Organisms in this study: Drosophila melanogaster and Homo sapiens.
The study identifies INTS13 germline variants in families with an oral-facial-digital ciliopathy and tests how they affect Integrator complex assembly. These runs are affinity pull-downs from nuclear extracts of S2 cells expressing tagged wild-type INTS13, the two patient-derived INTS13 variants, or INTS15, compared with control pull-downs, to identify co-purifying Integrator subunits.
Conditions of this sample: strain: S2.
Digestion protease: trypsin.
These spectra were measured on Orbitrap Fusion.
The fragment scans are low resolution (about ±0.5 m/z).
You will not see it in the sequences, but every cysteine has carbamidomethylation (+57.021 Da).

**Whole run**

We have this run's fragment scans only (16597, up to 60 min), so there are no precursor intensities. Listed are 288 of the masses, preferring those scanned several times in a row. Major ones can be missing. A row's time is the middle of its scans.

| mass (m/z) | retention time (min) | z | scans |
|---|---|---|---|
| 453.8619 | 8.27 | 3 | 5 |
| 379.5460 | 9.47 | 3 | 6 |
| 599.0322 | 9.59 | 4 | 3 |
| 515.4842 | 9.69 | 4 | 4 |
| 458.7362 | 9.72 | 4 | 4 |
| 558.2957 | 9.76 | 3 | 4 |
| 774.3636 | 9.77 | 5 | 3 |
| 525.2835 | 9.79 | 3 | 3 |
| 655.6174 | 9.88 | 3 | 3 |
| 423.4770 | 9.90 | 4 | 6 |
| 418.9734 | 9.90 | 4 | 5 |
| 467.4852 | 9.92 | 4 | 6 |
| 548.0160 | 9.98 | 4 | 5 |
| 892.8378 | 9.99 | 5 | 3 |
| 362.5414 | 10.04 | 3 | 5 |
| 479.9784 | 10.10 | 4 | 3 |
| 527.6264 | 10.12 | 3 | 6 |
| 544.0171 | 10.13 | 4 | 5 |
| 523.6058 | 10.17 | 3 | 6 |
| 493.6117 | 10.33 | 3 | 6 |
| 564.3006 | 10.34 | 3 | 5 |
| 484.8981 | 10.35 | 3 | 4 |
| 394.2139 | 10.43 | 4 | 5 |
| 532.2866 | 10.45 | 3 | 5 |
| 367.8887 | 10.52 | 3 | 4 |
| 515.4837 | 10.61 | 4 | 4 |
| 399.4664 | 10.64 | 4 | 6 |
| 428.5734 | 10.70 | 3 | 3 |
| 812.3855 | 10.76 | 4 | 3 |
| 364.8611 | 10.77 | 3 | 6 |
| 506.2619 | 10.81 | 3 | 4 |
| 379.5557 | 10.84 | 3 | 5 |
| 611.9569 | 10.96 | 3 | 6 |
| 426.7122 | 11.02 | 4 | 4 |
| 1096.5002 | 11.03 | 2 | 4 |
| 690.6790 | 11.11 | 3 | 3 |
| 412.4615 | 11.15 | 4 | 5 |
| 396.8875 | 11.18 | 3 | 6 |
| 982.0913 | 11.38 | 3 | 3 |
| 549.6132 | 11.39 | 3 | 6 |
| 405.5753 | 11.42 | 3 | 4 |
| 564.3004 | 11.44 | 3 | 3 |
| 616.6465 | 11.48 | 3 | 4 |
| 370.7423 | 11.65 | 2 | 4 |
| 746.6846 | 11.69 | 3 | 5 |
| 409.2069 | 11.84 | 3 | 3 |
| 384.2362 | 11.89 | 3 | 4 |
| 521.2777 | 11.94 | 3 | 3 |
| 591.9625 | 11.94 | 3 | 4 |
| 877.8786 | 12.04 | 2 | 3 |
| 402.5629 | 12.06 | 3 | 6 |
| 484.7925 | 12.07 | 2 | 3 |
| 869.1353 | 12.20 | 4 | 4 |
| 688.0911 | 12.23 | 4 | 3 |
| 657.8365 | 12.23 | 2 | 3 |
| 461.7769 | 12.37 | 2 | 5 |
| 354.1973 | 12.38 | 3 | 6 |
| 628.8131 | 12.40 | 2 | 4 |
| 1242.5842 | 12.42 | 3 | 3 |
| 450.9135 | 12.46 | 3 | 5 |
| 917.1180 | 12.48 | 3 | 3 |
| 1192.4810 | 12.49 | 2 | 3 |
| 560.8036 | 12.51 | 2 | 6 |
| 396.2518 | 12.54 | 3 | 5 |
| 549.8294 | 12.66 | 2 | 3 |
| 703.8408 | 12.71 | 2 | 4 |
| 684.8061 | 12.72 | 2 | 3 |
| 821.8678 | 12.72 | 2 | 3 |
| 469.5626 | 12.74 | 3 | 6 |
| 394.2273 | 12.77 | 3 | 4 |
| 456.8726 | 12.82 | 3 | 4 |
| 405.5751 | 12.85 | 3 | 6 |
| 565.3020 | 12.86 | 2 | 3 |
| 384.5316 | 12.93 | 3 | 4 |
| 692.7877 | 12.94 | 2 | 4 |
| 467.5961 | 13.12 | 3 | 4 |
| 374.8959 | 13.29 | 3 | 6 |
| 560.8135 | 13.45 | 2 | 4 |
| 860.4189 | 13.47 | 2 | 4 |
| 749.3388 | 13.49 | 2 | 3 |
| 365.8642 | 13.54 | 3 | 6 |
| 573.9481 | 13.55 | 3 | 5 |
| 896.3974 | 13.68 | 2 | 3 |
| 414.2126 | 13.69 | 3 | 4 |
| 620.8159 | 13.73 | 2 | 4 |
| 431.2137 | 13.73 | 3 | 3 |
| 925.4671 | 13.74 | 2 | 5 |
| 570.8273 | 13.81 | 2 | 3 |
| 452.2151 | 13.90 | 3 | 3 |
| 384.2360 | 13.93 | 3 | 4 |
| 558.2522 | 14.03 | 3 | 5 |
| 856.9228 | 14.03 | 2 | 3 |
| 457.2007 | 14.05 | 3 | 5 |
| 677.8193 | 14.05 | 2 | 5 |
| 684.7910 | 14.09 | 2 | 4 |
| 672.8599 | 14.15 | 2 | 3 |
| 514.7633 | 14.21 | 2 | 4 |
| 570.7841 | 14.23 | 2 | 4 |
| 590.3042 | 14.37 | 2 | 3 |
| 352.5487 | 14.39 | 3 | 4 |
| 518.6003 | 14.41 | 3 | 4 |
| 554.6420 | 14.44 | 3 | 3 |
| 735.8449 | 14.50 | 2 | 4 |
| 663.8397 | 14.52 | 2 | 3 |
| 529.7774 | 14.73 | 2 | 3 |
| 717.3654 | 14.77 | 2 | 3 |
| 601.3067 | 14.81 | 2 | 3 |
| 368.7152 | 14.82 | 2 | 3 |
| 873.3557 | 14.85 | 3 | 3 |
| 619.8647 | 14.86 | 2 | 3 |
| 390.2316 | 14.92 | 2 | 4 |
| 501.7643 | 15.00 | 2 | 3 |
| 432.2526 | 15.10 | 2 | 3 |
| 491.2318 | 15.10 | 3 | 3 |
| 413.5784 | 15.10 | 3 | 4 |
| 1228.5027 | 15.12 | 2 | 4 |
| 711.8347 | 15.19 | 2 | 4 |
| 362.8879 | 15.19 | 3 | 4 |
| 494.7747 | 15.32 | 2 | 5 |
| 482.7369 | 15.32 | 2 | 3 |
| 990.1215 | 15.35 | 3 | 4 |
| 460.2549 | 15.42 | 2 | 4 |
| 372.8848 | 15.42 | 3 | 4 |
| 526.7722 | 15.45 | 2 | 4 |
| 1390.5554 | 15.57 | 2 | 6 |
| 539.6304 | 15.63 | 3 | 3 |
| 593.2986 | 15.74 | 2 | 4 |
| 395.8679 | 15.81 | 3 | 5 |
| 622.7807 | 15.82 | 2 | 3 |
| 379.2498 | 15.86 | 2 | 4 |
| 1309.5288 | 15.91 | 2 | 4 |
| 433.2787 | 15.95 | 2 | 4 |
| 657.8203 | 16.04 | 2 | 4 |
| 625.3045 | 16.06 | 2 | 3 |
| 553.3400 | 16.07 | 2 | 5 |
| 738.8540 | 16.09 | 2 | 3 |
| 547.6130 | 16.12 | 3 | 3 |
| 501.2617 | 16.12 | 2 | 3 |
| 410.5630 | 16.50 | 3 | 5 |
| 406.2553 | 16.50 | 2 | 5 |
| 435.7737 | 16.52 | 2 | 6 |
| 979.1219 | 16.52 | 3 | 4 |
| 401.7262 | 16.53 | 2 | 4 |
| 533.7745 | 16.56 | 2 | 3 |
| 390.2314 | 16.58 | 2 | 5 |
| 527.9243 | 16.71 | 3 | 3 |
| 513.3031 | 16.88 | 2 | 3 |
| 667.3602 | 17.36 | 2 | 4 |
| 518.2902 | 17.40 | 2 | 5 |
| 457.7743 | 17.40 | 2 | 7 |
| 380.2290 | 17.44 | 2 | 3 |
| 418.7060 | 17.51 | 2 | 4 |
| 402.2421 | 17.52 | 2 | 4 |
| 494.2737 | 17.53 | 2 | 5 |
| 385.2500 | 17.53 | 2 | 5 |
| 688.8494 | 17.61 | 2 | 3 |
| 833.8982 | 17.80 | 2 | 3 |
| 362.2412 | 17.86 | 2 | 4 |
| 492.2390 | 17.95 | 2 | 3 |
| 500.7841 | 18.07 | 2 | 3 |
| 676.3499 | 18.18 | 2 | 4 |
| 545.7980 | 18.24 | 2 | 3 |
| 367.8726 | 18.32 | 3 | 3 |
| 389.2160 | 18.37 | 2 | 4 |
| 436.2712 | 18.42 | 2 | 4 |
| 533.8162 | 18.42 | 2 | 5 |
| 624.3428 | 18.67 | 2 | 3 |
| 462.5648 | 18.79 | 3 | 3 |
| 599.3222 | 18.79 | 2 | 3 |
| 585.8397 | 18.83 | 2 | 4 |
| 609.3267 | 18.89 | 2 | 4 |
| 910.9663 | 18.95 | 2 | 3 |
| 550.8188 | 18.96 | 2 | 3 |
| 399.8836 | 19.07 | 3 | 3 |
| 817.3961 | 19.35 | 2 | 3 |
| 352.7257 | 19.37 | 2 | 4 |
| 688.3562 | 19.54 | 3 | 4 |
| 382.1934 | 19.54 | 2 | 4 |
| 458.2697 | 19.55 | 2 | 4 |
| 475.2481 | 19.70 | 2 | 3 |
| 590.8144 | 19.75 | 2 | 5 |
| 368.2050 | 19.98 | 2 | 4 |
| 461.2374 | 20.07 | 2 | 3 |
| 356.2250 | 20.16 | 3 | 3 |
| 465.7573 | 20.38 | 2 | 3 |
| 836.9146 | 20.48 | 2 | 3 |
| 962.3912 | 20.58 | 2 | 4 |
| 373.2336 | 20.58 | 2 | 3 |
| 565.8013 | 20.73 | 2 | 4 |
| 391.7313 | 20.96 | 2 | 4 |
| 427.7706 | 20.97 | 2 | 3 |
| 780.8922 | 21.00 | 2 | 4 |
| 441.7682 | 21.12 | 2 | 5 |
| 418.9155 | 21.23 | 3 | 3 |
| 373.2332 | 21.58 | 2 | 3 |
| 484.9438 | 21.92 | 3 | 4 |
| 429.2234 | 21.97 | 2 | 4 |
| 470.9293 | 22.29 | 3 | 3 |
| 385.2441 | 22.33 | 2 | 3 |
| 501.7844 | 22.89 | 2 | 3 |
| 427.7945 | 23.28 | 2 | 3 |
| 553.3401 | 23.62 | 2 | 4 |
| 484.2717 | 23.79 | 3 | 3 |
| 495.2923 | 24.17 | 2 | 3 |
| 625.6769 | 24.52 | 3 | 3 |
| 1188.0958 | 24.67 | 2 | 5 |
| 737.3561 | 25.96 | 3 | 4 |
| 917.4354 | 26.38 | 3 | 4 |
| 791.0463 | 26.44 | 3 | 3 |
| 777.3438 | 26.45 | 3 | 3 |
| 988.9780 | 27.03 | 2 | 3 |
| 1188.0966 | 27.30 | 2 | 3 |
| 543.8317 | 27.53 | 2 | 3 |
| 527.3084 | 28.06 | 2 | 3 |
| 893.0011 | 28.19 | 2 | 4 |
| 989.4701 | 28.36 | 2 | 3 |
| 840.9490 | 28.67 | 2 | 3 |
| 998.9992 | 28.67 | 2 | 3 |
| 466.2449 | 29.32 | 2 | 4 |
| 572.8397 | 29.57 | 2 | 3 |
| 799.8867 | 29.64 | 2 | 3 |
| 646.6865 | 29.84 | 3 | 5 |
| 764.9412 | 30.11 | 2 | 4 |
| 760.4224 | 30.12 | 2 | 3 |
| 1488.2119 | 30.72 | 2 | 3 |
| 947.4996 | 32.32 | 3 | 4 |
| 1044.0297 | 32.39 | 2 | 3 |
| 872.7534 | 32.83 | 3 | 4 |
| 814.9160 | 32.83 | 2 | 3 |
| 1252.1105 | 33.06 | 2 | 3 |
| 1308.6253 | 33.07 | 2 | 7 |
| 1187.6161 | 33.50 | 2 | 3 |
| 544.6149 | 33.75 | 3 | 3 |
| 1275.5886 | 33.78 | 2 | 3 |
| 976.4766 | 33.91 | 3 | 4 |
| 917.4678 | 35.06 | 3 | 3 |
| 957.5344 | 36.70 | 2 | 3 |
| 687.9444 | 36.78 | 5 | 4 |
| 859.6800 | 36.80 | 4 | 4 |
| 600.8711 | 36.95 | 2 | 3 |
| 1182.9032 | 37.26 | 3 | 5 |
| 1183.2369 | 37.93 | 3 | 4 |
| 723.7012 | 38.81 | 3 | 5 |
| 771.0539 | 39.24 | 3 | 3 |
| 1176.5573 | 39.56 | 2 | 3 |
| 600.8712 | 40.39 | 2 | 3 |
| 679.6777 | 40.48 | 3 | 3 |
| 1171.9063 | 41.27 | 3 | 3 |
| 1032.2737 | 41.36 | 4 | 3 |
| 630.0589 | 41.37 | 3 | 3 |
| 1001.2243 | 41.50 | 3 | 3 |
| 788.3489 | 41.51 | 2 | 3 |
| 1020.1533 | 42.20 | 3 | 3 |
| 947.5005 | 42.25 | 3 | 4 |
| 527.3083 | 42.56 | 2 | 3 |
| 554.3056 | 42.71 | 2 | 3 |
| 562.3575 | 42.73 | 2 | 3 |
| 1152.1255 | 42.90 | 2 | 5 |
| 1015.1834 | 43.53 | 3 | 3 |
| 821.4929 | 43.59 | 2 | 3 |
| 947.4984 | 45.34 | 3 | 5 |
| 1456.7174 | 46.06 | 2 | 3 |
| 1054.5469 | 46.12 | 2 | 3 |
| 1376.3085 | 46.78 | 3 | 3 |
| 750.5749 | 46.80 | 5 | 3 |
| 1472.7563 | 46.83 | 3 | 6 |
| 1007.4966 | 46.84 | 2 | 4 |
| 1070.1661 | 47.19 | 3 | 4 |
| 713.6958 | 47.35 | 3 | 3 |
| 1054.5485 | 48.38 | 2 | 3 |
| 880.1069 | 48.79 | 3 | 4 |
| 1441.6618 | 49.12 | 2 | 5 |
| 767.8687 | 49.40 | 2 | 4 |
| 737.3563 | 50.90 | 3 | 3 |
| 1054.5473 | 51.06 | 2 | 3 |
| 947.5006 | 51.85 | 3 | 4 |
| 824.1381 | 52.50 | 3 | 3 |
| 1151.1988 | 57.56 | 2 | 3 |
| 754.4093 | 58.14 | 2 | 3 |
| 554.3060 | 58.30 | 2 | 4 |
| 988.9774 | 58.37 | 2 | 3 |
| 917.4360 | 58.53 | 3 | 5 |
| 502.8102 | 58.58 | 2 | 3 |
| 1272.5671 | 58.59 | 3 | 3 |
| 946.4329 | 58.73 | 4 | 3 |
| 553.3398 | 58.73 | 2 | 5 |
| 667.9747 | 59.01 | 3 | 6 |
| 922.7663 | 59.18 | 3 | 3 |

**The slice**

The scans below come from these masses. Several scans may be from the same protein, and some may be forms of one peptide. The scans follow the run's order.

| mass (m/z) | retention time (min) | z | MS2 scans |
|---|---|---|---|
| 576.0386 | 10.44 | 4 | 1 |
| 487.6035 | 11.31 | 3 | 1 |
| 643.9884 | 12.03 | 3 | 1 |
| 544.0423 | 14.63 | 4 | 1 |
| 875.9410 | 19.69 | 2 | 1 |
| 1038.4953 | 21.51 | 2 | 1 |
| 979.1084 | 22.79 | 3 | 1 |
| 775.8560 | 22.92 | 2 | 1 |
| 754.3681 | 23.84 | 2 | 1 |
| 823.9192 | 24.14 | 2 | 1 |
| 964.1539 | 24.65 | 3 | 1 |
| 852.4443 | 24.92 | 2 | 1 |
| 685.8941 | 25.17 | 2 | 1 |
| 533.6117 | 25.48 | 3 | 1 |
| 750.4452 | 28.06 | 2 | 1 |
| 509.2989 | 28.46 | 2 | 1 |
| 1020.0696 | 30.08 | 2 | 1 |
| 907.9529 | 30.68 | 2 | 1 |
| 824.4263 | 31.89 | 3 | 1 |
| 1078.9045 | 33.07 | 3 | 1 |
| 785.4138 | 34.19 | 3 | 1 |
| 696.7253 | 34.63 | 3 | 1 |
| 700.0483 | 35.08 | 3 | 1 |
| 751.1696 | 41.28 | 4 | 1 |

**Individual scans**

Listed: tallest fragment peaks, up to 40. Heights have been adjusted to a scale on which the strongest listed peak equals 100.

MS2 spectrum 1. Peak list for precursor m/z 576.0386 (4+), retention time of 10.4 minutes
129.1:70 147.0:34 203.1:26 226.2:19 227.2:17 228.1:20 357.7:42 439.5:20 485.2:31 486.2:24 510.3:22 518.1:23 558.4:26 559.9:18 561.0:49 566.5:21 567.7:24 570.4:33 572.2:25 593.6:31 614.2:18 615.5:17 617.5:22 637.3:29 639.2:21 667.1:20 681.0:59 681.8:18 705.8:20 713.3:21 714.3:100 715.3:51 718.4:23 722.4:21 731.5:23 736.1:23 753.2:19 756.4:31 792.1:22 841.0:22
Best match: KDSPGPGNSTSSATNSVPVKNEK
Posterior probability: 0.99
Alternatives: none close
Source protein: E3 ubiquitin-protein ligase Bre1 (Bre1, Q9VRP9)
Fragment annotation: y1-H2O+ (129.1) | y1+ (147.0) | y6++ (357.7) | b5+ (485.2) | y4+ (518.1) | b12++ or y10++ (558.4) | b13++ or y11++ (593.6) | y12++ (637.3) | b7+ (639.2) | y13++ (681.0) | y6+ (714.3) | y6+ isotope (715.3) | y14-H2O++ (722.4) | y14++ (731.5) | b8+ (753.2)

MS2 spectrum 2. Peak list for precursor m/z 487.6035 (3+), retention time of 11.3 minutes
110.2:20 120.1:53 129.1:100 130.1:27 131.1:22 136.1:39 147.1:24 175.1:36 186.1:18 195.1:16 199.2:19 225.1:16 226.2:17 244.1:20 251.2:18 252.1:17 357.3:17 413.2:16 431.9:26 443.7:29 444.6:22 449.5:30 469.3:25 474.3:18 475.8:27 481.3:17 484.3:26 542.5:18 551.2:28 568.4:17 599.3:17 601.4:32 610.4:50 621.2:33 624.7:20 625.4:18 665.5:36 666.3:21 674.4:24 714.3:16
Best match: LQELDKLHATHR
Posterior probability: 0.99
Alternatives: none close
Source protein: E3 ubiquitin-protein ligase Bre1 (Bre1, Q9VRP9)
Fragment annotation: imm(H) (110.2) | y1+ (175.1) | b2-NH3+ (225.1) | y3+ (413.2) | y7++ (431.9) | y4+ or b4+ (484.3) | b5+ (599.3) | y10++ (610.4) | y5+ (621.2) | y11++ (674.4)

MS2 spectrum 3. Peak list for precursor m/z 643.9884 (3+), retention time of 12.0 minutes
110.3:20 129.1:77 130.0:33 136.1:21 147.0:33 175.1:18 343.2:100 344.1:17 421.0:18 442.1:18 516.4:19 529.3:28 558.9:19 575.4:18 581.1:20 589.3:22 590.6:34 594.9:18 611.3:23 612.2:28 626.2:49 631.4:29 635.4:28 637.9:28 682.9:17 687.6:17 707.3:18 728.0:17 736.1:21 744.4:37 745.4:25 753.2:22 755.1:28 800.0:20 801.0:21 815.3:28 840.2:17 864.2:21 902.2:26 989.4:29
Against scan 1, this peptide measures about 371.18 Da lighter. Shared peaks include scan 1's b8+ and y1+. Moved by the same mass: that scan's y6+ to 343.2 (y3+ here).
Best match: KDSPGPGNSTSSATNSVPVK
Posterior probability: 0.99
Alternatives: none close
Source protein: E3 ubiquitin-protein ligase Bre1 (Bre1, Q9VRP9)
Fragment annotation: y1-H2O+ (129.1) | y1+ (147.0) | y3+ (343.2) | b9++ (421.0) | y4+ (442.1) | y5+ (529.3) | y12++ (589.3) | y6-NH3+ (626.2) | b14-H2O++ (635.4) | y7+ (744.4) | b8+ (753.2) | y8+ (815.3) | b9+ (840.2) | y9+ (902.2) | y10+ (989.4)

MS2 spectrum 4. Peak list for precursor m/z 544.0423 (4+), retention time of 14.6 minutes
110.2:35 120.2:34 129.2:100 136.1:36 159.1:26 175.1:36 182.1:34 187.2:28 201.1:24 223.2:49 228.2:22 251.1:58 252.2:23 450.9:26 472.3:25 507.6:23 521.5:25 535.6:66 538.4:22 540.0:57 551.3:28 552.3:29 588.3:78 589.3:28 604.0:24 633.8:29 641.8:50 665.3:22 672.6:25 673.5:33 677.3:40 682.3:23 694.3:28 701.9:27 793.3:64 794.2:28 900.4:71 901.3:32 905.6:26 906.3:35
Best match: HLITSLQNHN(deam)GQLKGEVQR
Posterior probability: 0.90
Alternatives: none close
Source protein: E3 ubiquitin-protein ligase Bre1 (Bre1, Q9VRP9)
Fragment annotation: y1+ (175.1) | a2+ (223.2) | b2+ (251.1) | y9++ (507.6) | b5+ (552.3) | y5+ (588.3) | y5+ isotope (589.3) | y16+++ (604.0) | y11++ (633.8) | y17+++ (641.8) | b6+ (665.3) | b14++ or b7+ (793.3) | y16++ (905.6)

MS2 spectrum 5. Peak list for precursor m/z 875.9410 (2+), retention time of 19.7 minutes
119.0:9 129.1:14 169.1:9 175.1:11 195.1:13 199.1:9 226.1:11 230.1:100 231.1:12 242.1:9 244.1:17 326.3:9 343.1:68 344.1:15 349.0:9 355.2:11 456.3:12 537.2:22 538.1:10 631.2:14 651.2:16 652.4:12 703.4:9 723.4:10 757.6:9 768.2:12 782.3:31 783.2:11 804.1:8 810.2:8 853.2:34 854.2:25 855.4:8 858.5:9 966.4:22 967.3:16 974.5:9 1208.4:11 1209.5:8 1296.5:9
Best match: TQIISNQLAMNTSSSR
Posterior probability: 0.99
Alternatives: none close
Source protein: E3 ubiquitin-protein ligase Ufd4 (Ufd4, Q9VL06)
Fragment annotation: y1+ (175.1) | b2+ (230.1) | y2-H2O+ (244.1) | b3+ (343.1) | y3+ (349.0) | b4+ (456.3) | y5+ (537.2) | y5+ isotope (538.1) | y6+ (651.2) | b7-NH3+ (768.2) | y7+ (782.3) | y7+ isotope (783.2) | y8+ (853.2) | y9+ (966.4) | y9+ isotope (967.3) | y11+ (1208.4) | y11+ isotope (1209.5)

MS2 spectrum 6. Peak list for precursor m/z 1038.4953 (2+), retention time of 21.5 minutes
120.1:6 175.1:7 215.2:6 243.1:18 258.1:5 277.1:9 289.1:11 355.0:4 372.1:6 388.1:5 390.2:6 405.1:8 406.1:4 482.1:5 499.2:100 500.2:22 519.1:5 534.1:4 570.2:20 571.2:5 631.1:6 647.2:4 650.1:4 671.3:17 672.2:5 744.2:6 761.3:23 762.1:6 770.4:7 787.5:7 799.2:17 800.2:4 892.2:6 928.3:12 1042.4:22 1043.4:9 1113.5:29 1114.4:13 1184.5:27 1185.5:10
Best match: IEFEQNMAANEQTAPINR
Posterior probability: 0.99
Alternatives: none close
Source protein: E3 ubiquitin-protein ligase Bre1 (Bre1, Q9VRP9)
Fragment annotation: imm(F) (120.1) | y1+ (175.1) | a2+ (215.2) | b2+ (243.1) | y2+ (289.1) | b3-H2O+ (372.1) | b3+ (390.2) | y4-NH3+ (482.1) | y4+ (499.2) | y4+ isotope (500.2) | b4+ (519.1) | y5+ (570.2) | y5+ isotope (571.2) | b5+ (647.2) | y6+ (671.3) | y6+ isotope (672.2) | b6-NH3+ (744.2) | b6+ (761.3) | b6+ isotope (762.1) | y14-H2O++ (770.4) | y7+ (799.2) | y7+ isotope (800.2) | b7+ (892.2) | y8+ (928.3) | y9+ (1042.4) | y9+ isotope (1043.4) | y10+ (1113.5) | y10+ isotope (1114.4) | y11+ (1184.5) | y11+ isotope (1185.5)

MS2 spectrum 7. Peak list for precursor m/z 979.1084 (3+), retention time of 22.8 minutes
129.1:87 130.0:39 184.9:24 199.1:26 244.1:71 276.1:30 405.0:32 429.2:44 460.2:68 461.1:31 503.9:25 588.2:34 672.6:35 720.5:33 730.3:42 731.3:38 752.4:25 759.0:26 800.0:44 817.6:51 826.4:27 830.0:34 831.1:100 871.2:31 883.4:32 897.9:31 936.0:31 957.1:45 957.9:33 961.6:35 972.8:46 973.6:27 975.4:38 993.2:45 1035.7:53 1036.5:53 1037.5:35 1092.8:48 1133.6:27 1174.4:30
Best match: LADCEYLSAFDGNQSMGSASTAAKPSEK
Posterior probability: 0.90
Alternatives: none close
Source protein: E3 ubiquitin-protein ligase Ufd4 (Ufd4, Q9VL06)
Fragment annotation: y1-H2O+ (129.1) | b2+ (184.9) | y2+ (276.1) | y4+ or b4+ (460.2) | y5+ (588.2) | y7+ (730.3) | b6+ (752.4) | y18++ (883.4) | y19++ (957.1) | y21++ (1036.5) | y22++ (1092.8) | y12+ (1133.6) | b23++ or y23++ (1174.4)

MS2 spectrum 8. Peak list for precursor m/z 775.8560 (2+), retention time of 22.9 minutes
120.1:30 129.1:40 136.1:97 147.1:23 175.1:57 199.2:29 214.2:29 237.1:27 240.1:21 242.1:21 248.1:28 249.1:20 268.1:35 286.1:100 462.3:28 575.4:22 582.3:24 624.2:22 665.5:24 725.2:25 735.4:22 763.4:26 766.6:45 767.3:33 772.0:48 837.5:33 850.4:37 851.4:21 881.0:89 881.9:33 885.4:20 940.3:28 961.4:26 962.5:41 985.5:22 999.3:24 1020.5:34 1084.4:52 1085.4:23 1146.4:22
Best match: QLYFNCTSFGASR
Posterior probability: 0.99
Alternatives: none close
Source protein: E3 ubiquitin-protein ligase Ufd4 (Ufd4, Q9VL06)
Fragment annotation: imm(F) (120.1) | imm(Y) (136.1) | y1+ (175.1) | a2+ (214.2) | b2+ (242.1) | y6+ (624.2) | y7+ (725.2) | p-H2O++ (766.6) | y8+ (885.4) | y9+ (999.3) | y10+ (1146.4)

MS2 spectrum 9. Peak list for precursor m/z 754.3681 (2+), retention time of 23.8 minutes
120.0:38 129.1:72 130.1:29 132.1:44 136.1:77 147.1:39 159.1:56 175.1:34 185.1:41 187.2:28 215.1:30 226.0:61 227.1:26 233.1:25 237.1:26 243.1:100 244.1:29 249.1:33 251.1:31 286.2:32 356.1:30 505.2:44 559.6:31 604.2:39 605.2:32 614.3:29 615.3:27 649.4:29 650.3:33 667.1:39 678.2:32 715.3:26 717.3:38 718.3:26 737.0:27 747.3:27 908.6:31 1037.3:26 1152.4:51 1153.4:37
Best match: NQIDELQYDLEK
Posterior probability: 0.99
Alternatives: none close
Source protein: E3 ubiquitin-protein ligase Bre1 (Bre1, Q9VRP9)
Fragment annotation: y1-H2O+ (129.1) | imm(Y) (136.1) | y1+ (147.1) | a2+ (215.1) | b2-NH3+ (226.0) | b2+ (243.1) | b3+ (356.1) | y5-H2O+ (649.4) | y5+ (667.1) | y7+ (908.6) | y8+ (1037.3) | y9+ (1152.4) | y9+ isotope (1153.4)

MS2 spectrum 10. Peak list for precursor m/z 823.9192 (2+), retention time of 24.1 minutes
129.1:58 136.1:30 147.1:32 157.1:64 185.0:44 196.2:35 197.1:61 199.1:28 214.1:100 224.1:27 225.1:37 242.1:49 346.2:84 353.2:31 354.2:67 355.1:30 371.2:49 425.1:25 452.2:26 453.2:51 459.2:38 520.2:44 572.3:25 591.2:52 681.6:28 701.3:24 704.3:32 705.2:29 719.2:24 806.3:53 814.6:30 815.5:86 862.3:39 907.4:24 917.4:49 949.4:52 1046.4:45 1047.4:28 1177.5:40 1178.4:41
Best match: QIEVMESEELIAQK
Posterior probability: 0.99
Alternatives: none close
Source protein: E3 ubiquitin-protein ligase Bre1 (Bre1, Q9VRP9)
Fragment annotation: y1-H2O+ (129.1) | y1+ (147.1) | a2+ (214.1) | b2-H2O+ (224.1) | b2-NH3+ (225.1) | b2+ (242.1) | y3+ (346.2) | b3-H2O+ (353.2) | b3-NH3+ (354.2) | b3+ (371.2) | b4-H2O+ (452.2) | b4-NH3+ (453.2) | y4+ or y8++ (459.2) | y5+ (572.3) | y6+ (701.3) | p-H2O++ (814.6) | y8+ (917.4) | y9+ (1046.4) | y9+ isotope (1047.4) | y10+ (1177.5)

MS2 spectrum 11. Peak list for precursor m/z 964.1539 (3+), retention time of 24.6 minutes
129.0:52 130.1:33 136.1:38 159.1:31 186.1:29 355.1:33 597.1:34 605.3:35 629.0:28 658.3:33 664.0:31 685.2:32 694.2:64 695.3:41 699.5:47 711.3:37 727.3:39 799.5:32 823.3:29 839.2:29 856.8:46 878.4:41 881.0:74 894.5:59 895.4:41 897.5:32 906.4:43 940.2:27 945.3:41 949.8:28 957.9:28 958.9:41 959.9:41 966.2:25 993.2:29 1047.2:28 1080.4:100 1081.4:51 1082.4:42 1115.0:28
Best match: KLENEIKNEWLEANVSVAEPYESAK
Posterior probability: 0.90
Alternatives: none close
Source protein: LD24714p (Prp40, Q9VQK5)
Fragment annotation: y1-H2O+ (129.0) | imm(Y) (136.1) | imm(W) (159.1) | b3++ (186.1) | y5+ (597.1) | y6+ (694.2) | b11++ (699.5) | b6+ (727.3) | b13++ (799.5) | y7+ (823.3) | y8+ (894.5) | y8+ isotope (895.4) | b15++ (906.4) | b16++ (949.8) | y9+ (993.2) | y10+ (1080.4) | y10+ isotope (1081.4)

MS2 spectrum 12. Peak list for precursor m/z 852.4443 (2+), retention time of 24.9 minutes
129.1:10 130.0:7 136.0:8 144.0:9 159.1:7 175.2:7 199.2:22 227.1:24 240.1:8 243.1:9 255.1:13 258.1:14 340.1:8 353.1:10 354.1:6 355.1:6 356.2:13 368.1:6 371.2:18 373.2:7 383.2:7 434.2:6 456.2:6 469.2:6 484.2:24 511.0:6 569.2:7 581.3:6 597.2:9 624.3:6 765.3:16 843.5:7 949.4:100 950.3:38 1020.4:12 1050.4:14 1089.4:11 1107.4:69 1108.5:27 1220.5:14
Best match: IIEQLGTPSPSFMQR
Posterior probability: 0.99
Alternatives: none close
Source protein: Stress-activated protein kinase JNK (bsk, P92208)
Fragment annotation: y1+ (175.2) | a2+ (199.2) | b2+ (227.1) | b3+ (356.2) | y3+ (434.2) | a4+ (456.2) | b4+ (484.2) | a5+ (569.2) | y4+ (581.3) | b5+ (597.2) | y6+ (765.3) | p-H2O++ (843.5) | y8+ (949.4) | y8+ isotope (950.3) | y9+ (1050.4) | y10-H2O+ (1089.4) | y10+ (1107.4) | y10+ isotope (1108.5) | y11+ (1220.5)

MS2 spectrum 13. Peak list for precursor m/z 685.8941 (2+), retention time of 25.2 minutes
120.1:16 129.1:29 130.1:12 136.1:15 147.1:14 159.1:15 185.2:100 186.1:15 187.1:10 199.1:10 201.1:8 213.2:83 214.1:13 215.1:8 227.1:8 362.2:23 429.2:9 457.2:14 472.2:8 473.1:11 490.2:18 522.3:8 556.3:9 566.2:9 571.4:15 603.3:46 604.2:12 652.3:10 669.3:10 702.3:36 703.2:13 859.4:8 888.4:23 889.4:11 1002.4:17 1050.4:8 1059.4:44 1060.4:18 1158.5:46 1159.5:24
Best match: LVVGNWVLQSQK
Posterior probability: 0.99
Alternatives: none close
Source protein: E3 ubiquitin-protein ligase Ufd4 (Ufd4, Q9VL06)
Fragment annotation: y1-H2O+ (129.1) | y1+ (147.1) | imm(W) (159.1) | a2+ (185.2) | b2+ (213.2) | y3+ (362.2) | y4-H2O+ (472.2) | y4-NH3+ (473.1) | y4+ (490.2) | y5+ (603.3) | y5+ isotope (604.2) | b6-NH3+ (652.3) | b6+ (669.3) | y6+ (702.3) | y6+ isotope (703.2) | y7+ (888.4) | y7+ isotope (889.4) | y8+ (1002.4) | y9+ (1059.4) | y9+ isotope (1060.4) | y10+ (1158.5) | y10+ isotope (1159.5)

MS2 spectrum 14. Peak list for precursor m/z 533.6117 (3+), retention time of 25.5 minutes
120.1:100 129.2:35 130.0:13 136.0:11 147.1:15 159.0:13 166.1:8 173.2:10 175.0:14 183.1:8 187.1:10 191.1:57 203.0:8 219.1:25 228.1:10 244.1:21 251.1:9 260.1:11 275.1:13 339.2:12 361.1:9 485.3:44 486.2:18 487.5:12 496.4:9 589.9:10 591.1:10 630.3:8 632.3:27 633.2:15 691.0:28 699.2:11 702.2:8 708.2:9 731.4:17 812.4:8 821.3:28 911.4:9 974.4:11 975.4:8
Best match: AFSDGFNEVFPLKK
Posterior probability: 0.99
Alternatives: none close
Source protein: E3 ubiquitin-protein ligase Ufd4 (Ufd4, Q9VL06)
Fragment annotation: imm(F) (120.1) | y1+ (147.1) | a2+ (191.1) | b2+ (219.1) | y2+ (275.1) | b7-H2O++ (361.1) | y4+ (485.3) | y4+ isotope (486.2) | y10++ (589.9) | y5+ (632.3) | y5+ isotope (633.2) | y12++ (691.0) | y6+ (731.4) | y8+ (974.4) | y8+ isotope (975.4)

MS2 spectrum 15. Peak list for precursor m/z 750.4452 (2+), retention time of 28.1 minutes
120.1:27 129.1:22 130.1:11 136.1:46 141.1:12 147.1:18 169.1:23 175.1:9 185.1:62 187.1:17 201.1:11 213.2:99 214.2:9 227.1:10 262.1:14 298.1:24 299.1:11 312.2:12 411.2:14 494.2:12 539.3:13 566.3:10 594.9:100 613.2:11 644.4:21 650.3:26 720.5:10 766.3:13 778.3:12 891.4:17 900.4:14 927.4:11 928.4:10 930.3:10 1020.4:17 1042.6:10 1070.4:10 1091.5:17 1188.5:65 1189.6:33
Best match: VIVPAELQGVAYIK
Posterior probability: 0.99
Alternatives: none close
Source protein: Mediator of RNA polymerase II transcription subunit 17 (MED17, Q9VEC1)
Fragment annotation: y1-H2O+ (129.1) | imm(Y) (136.1) | y1+ (147.1) | a2+ (185.1) | b2+ (213.2) | b3+ (312.2) | y4+ (494.2) | y11++ (594.9) | y12++ (644.4) | y6+ (650.3) | y7+ (778.3) | y8+ (891.4) | y9+ (1020.4) | y10+ (1091.5) | y11+ (1188.5) | y11+ isotope (1189.6)

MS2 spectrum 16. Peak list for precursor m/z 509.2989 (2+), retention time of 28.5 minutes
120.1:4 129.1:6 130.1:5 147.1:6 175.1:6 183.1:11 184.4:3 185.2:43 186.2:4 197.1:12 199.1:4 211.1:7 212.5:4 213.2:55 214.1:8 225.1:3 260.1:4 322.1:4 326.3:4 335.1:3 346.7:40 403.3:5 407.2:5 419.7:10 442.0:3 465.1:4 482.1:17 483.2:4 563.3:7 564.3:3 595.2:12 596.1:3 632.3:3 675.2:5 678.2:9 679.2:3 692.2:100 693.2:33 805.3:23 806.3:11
Best match: VLLPIFCR
Posterior probability: 0.99
Alternatives: none close
Source protein: E3 ubiquitin-protein ligase Ufd4 (Ufd4, Q9VL06)
Fragment annotation: imm(F) (120.1) | y1+ (175.1) | a2+ (185.2) | b2+ (213.2) | b3+ (326.3) | y2+ (335.1) | y5++ (346.7) | y6++ (403.3) | y3-NH3+ (465.1) | y3+ (482.1) | y3+ isotope (483.2) | y4+ (595.2) | y4+ isotope (596.1) | y5-NH3+ (675.2) | y5+ (692.2) | y5+ isotope (693.2) | y6+ (805.3) | y6+ isotope (806.3)

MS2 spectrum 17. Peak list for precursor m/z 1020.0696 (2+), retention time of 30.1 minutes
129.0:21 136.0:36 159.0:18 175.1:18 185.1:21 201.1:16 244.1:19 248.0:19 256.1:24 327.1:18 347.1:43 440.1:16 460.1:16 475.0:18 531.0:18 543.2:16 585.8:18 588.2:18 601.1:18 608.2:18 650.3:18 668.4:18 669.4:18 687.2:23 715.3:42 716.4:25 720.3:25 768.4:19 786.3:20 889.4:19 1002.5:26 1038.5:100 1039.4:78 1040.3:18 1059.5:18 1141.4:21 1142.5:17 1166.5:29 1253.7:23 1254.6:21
Best match: SCVIAGVVSQPILPTASALR
Posterior probability: 0.99
Alternatives: none close
Source protein: E3 ubiquitin-protein ligase Ufd4 (Ufd4, Q9VL06)
Fragment annotation: y1+ (175.1) | b2+ (248.0) | b3+ (347.1) | b4+ (460.1) | b5+ (531.0) | b6+ (588.2) | y6-NH3+ (601.1) | b7+ (687.2) | y7+ (715.3) | y7+ isotope (716.4) | b8-H2O+ (768.4) | b8+ (786.3) | y10+ (1038.5) | y10+ isotope (1039.4) | y11+ (1166.5) | y12+ (1253.7) | y12+ isotope (1254.6)

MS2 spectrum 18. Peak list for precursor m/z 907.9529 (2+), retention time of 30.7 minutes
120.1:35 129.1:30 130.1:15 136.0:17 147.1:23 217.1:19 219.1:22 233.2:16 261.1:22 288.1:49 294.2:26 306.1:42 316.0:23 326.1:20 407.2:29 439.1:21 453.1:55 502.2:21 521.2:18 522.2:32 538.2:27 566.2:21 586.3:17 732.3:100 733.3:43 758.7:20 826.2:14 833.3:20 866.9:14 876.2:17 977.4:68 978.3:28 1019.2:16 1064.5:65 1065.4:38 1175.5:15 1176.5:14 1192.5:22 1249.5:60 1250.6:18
Best match: FSAM(ox)LGQSGSTPLDLFK
Posterior probability: 0.99
Alternatives: none close
Source protein: LD24714p (Prp40, Q9VQK5)
Fragment annotation: y1-H2O+ (129.1) | y1+ (147.1) | b2-H2O+ (217.1) | b3-H2O+ (288.1) | y2+ (294.2) | b3+ (306.1) | y3+ (407.2) | b4+ (453.1) | y4+ (522.2) | a5+ (538.2) | b5+ (566.2) | y6+ (732.3) | y6+ isotope (733.3) | y7+ (833.3) | y9+ (977.4) | y9+ isotope (978.3) | y10+ (1064.5) | y10+ isotope (1065.4) | y11-NH3+ (1175.5) | y11-NH3+ isotope (1176.5) | y11+ (1192.5) | y12+ (1249.5) | y12+ isotope (1250.6)

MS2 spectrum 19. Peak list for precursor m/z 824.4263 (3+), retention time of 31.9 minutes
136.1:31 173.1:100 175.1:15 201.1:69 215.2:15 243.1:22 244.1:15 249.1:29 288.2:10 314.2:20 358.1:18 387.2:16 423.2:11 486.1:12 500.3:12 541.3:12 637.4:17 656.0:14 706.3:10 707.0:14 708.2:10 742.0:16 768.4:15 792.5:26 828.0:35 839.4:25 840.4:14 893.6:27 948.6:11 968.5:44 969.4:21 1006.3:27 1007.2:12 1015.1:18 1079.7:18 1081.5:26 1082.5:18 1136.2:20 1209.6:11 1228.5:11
Best match: TVLEDQMATATTQIEAMHIVLR
Posterior probability: 0.99
Alternatives: none close
Source protein: E3 ubiquitin-protein ligase Bre1 (Bre1, Q9VRP9)
Fragment annotation: a2+ (173.1) | y1+ (175.1) | b2+ (201.1) | y2+ (288.2) | b3+ (314.2) | y3+ (387.2) | y4+ (500.3) | y9++ (541.3) | y5+ (637.4) | y11++ (656.0) | y12++ (706.3) | y13++ (742.0) | y6+ (768.4) | y14++ (792.5) | y15++ (828.0) | y7+ (839.4) | y7+ isotope (840.4) | y16++ (893.6) | y17-H2O++ (948.6) | y8+ (968.5) | y8+ isotope (969.4) | y18++ (1015.1) | y19++ (1079.7) | y9+ (1081.5) | y9+ isotope (1082.5) | y20++ (1136.2) | y10+ (1209.6)

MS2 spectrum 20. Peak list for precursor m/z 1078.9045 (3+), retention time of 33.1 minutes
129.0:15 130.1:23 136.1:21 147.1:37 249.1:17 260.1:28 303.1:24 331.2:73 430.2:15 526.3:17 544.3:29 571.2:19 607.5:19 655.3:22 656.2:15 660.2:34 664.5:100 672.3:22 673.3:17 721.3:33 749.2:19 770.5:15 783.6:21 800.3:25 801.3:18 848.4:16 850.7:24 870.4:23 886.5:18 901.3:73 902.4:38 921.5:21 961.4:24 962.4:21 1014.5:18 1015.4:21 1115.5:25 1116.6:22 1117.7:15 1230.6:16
Best match: YINLRPIGSGAQGIVCAAYDTITQQNVAIK
Posterior probability: 0.99
Alternatives: none close
Source protein: Stress-activated protein kinase JNK (bsk, P92208)
Fragment annotation: y1-H2O+ (129.0) | imm(Y) (136.1) | y1+ (147.1) | a2+ (249.1) | y2+ (260.1) | y3+ (331.2) | y4+ (430.2) | y5-H2O+ (526.3) | y5+ (544.3) | y6-NH3+ (655.3) | b5+ (660.2) | b13++ (664.5) | y6+ (672.3) | b14++ (721.3) | b15++ (770.5) | y7+ (800.3) | y15++ (848.4) | b16++ (850.7) | b7+ (870.4) | y8+ (901.3) | y8+ isotope (902.4) | b18++ (921.5) | y9+ (1014.5) | y10+ (1115.5) | y10+ isotope (1116.6) | y11+ (1230.6)

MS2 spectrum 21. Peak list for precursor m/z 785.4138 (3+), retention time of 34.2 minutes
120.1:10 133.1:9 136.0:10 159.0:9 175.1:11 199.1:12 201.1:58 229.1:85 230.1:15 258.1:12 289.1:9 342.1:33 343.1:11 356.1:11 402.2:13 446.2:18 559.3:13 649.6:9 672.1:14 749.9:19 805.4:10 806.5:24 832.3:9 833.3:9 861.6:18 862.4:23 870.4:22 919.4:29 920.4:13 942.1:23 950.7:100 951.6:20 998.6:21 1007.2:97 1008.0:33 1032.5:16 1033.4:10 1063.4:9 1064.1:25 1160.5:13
Best match: DLILCQINSHQISCLISLAR
Posterior probability: 0.99
Alternatives: none close
Source protein: Mediator of RNA polymerase II transcription subunit 17 (MED17, Q9VEC1)
Fragment annotation: y1+ (175.1) | a2+ (201.1) | b2+ (229.1) | b3+ (342.1) | y4+ (446.2) | y5+ (559.3) | y11++ (649.6) | y13++ (749.9) | y14++ (806.5) | y7+ (832.3) | b14-NH3++ or b14-H2O++ (833.3) | y15-H2O++ (861.6) | y15++ (870.4) | y8+ (919.4) | y8+ isotope (920.4) | y16++ (950.7) | b17++ (998.6) | y17++ (1007.2) | y9+ (1032.5) | y9+ isotope (1033.4) | y18++ (1063.4) | y10+ (1160.5)

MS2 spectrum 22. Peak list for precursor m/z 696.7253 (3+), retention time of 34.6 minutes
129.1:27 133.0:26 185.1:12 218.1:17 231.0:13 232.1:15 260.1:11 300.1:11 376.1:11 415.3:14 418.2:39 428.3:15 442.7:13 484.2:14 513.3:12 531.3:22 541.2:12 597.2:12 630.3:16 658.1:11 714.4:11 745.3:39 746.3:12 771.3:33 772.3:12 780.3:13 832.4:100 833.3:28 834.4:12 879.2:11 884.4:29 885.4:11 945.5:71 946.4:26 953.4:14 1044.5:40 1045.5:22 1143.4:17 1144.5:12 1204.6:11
Best match: LKDALTEICVLSDVISIAK
Posterior probability: 0.99
Alternatives: none close
Source protein: Mediator of RNA polymerase II transcription subunit 17 (MED17, Q9VEC1)
Fragment annotation: y2+ (218.1) | y4+ (418.2) | b8++ (442.7) | y5+ (531.3) | b5+ (541.2) | y6+ (630.3) | y7+ (745.3) | y7+ isotope (746.3) | b7+ (771.3) | b7+ isotope (772.3) | y8+ (832.4) | y8+ isotope (833.3) | b16++ (879.2) | b8+ (884.4) | b8+ isotope (885.4) | y9+ (945.5) | y9+ isotope (946.4) | y10+ or b9+ (1044.5) | b10+ (1143.4) | b10+ isotope (1144.5) | y11+ (1204.6)

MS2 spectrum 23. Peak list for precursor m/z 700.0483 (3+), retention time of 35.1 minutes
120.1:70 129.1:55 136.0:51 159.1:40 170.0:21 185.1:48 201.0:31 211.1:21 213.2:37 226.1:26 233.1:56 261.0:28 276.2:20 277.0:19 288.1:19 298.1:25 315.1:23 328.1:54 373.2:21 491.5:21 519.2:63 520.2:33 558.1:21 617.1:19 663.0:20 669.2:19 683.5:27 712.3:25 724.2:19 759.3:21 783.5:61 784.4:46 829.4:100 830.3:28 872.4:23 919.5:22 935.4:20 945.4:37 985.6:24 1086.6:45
Best match: LVDIPLSTSFLQLLCHNK
Posterior probability: 0.80
Alternatives: none close
Source protein: E3 ubiquitin-protein ligase Ufd4 (Ufd4, Q9VL06), if the peptide is right
Fragment annotation: imm(F) (120.1) | y1-H2O+ (129.1) | a2+ (185.1) | b2+ (213.2) | y2+ (261.0) | b3+ (328.1) | y4+ (558.1) | y12++ (724.2) | y14++ (829.4) | b16++ (919.5)

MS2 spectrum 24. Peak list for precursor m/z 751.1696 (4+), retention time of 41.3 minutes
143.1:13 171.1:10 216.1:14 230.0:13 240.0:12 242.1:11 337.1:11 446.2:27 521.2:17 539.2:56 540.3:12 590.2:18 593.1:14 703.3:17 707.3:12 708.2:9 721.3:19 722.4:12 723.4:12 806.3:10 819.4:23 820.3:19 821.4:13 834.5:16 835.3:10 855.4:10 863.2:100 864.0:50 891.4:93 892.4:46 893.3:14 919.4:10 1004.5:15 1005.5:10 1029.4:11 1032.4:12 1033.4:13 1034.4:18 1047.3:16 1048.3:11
Best match: AVAAMTSSSLAGMVPPAALASILPAALPVAPR
Posterior probability: 0.90
Alternatives: none close
Source protein: LD24714p (Prp40, Q9VQK5)
Fragment annotation: a2+ (143.1) | b2+ (171.1) | b3+ (242.1) | y9++ (446.2) | y5-H2O+ (521.2) | y5+ (539.2) | y5+ isotope (540.3) | y7+ (723.4) | b9+ (806.3) | y18++ (863.2) | y9+ (891.4) | y9+ isotope (892.4) | b10+ (919.4) | y10+ (1004.5) | y10+ isotope (1005.5) | b12-H2O+ (1029.4) | b12+ (1047.3) | b12+ isotope (1048.3)

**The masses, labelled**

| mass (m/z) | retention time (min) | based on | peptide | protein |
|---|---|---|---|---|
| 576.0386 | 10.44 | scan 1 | KDSPGPGNSTSSATNSVPVKNEK | Bre1 |
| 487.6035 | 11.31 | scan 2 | LQELDKLHATHR | Bre1 |
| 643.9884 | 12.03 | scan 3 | KDSPGPGNSTSSATNSVPVK | Bre1 |
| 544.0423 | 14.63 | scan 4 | HLITSLQNHN(deam)GQLKGEVQR | Bre1 |
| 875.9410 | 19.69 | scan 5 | TQIISNQLAMNTSSSR | Ufd4 |
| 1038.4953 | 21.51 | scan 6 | IEFEQNMAANEQTAPINR | Bre1 |
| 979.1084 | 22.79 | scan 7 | LADCEYLSAFDGNQSMGSASTAAKPSEK | Ufd4 |
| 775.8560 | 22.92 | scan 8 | QLYFNCTSFGASR | Ufd4 |
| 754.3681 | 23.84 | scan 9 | NQIDELQYDLEK | Bre1 |
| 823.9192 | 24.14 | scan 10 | QIEVMESEELIAQK | Bre1 |
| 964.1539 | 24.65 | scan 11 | KLENEIKNEWLEANVSVAEPYESAK | Prp40 |
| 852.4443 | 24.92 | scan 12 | IIEQLGTPSPSFMQR | bsk |
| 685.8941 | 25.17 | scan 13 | LVVGNWVLQSQK | Ufd4 |
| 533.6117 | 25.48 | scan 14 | AFSDGFNEVFPLKK | Ufd4 |
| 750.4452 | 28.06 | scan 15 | VIVPAELQGVAYIK | MED17 |
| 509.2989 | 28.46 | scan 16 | VLLPIFCR | Ufd4 |
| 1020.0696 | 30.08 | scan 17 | SCVIAGVVSQPILPTASALR | Ufd4 |
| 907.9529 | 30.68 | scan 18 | FSAM(ox)LGQSGSTPLDLFK | Prp40 |
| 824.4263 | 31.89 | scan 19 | TVLEDQMATATTQIEAMHIVLR | Bre1 |
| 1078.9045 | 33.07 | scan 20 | YINLRPIGSGAQGIVCAAYDTITQQNVAIK | bsk |
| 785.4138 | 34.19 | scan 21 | DLILCQINSHQISCLISLAR | MED17 |
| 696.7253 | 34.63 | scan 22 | LKDALTEICVLSDVISIAK | MED17 |
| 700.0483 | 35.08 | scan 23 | LVDIPLSTSFLQLLCHNK (uncertain) | Ufd4, if the peptide is right |
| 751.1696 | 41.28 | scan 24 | AVAAMTSSSLAGMVPPAALASILPAALPVAPR | Prp40 |

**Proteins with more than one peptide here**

- Scans 1, 2, 3, 4, 6, 9, 10 and 19: 8 peptides of E3 ubiquitin-protein ligase Bre1 (Bre1, Q9VRP9). These scans cover residues 274-285, 359-370, 435-448, 473-490, 494-512, 630-652 and 850-871 of its 1044 residues.
- Scans 5, 7, 8, 13, 14, 16 and 17: 7 peptides of E3 ubiquitin-protein ligase Ufd4 (Ufd4, Q9VL06). These scans cover residues 548-555, 785-816, 1388-1415, 1473-1488, 2215-2227 and 2581-2594 of its 2727 residues. Scan 23 may belong here too.
- Scans 11, 18 and 24: 3 peptides of LD24714p (Prp40, Q9VQK5). These scans cover residues 143-174, 482-498 and 581-605 of its 806 residues.
- Scans 12 and 20: 2 peptides of Stress-activated protein kinase JNK (bsk, P92208). These scans cover residues 24-53 and 235-249 of its 372 residues.
- Scans 15, 21 and 22: 3 peptides of Mediator of RNA polymerase II transcription subunit 17 (MED17, Q9VEC1). These scans cover residues 89-107, 244-257 and 514-533 of its 642 residues.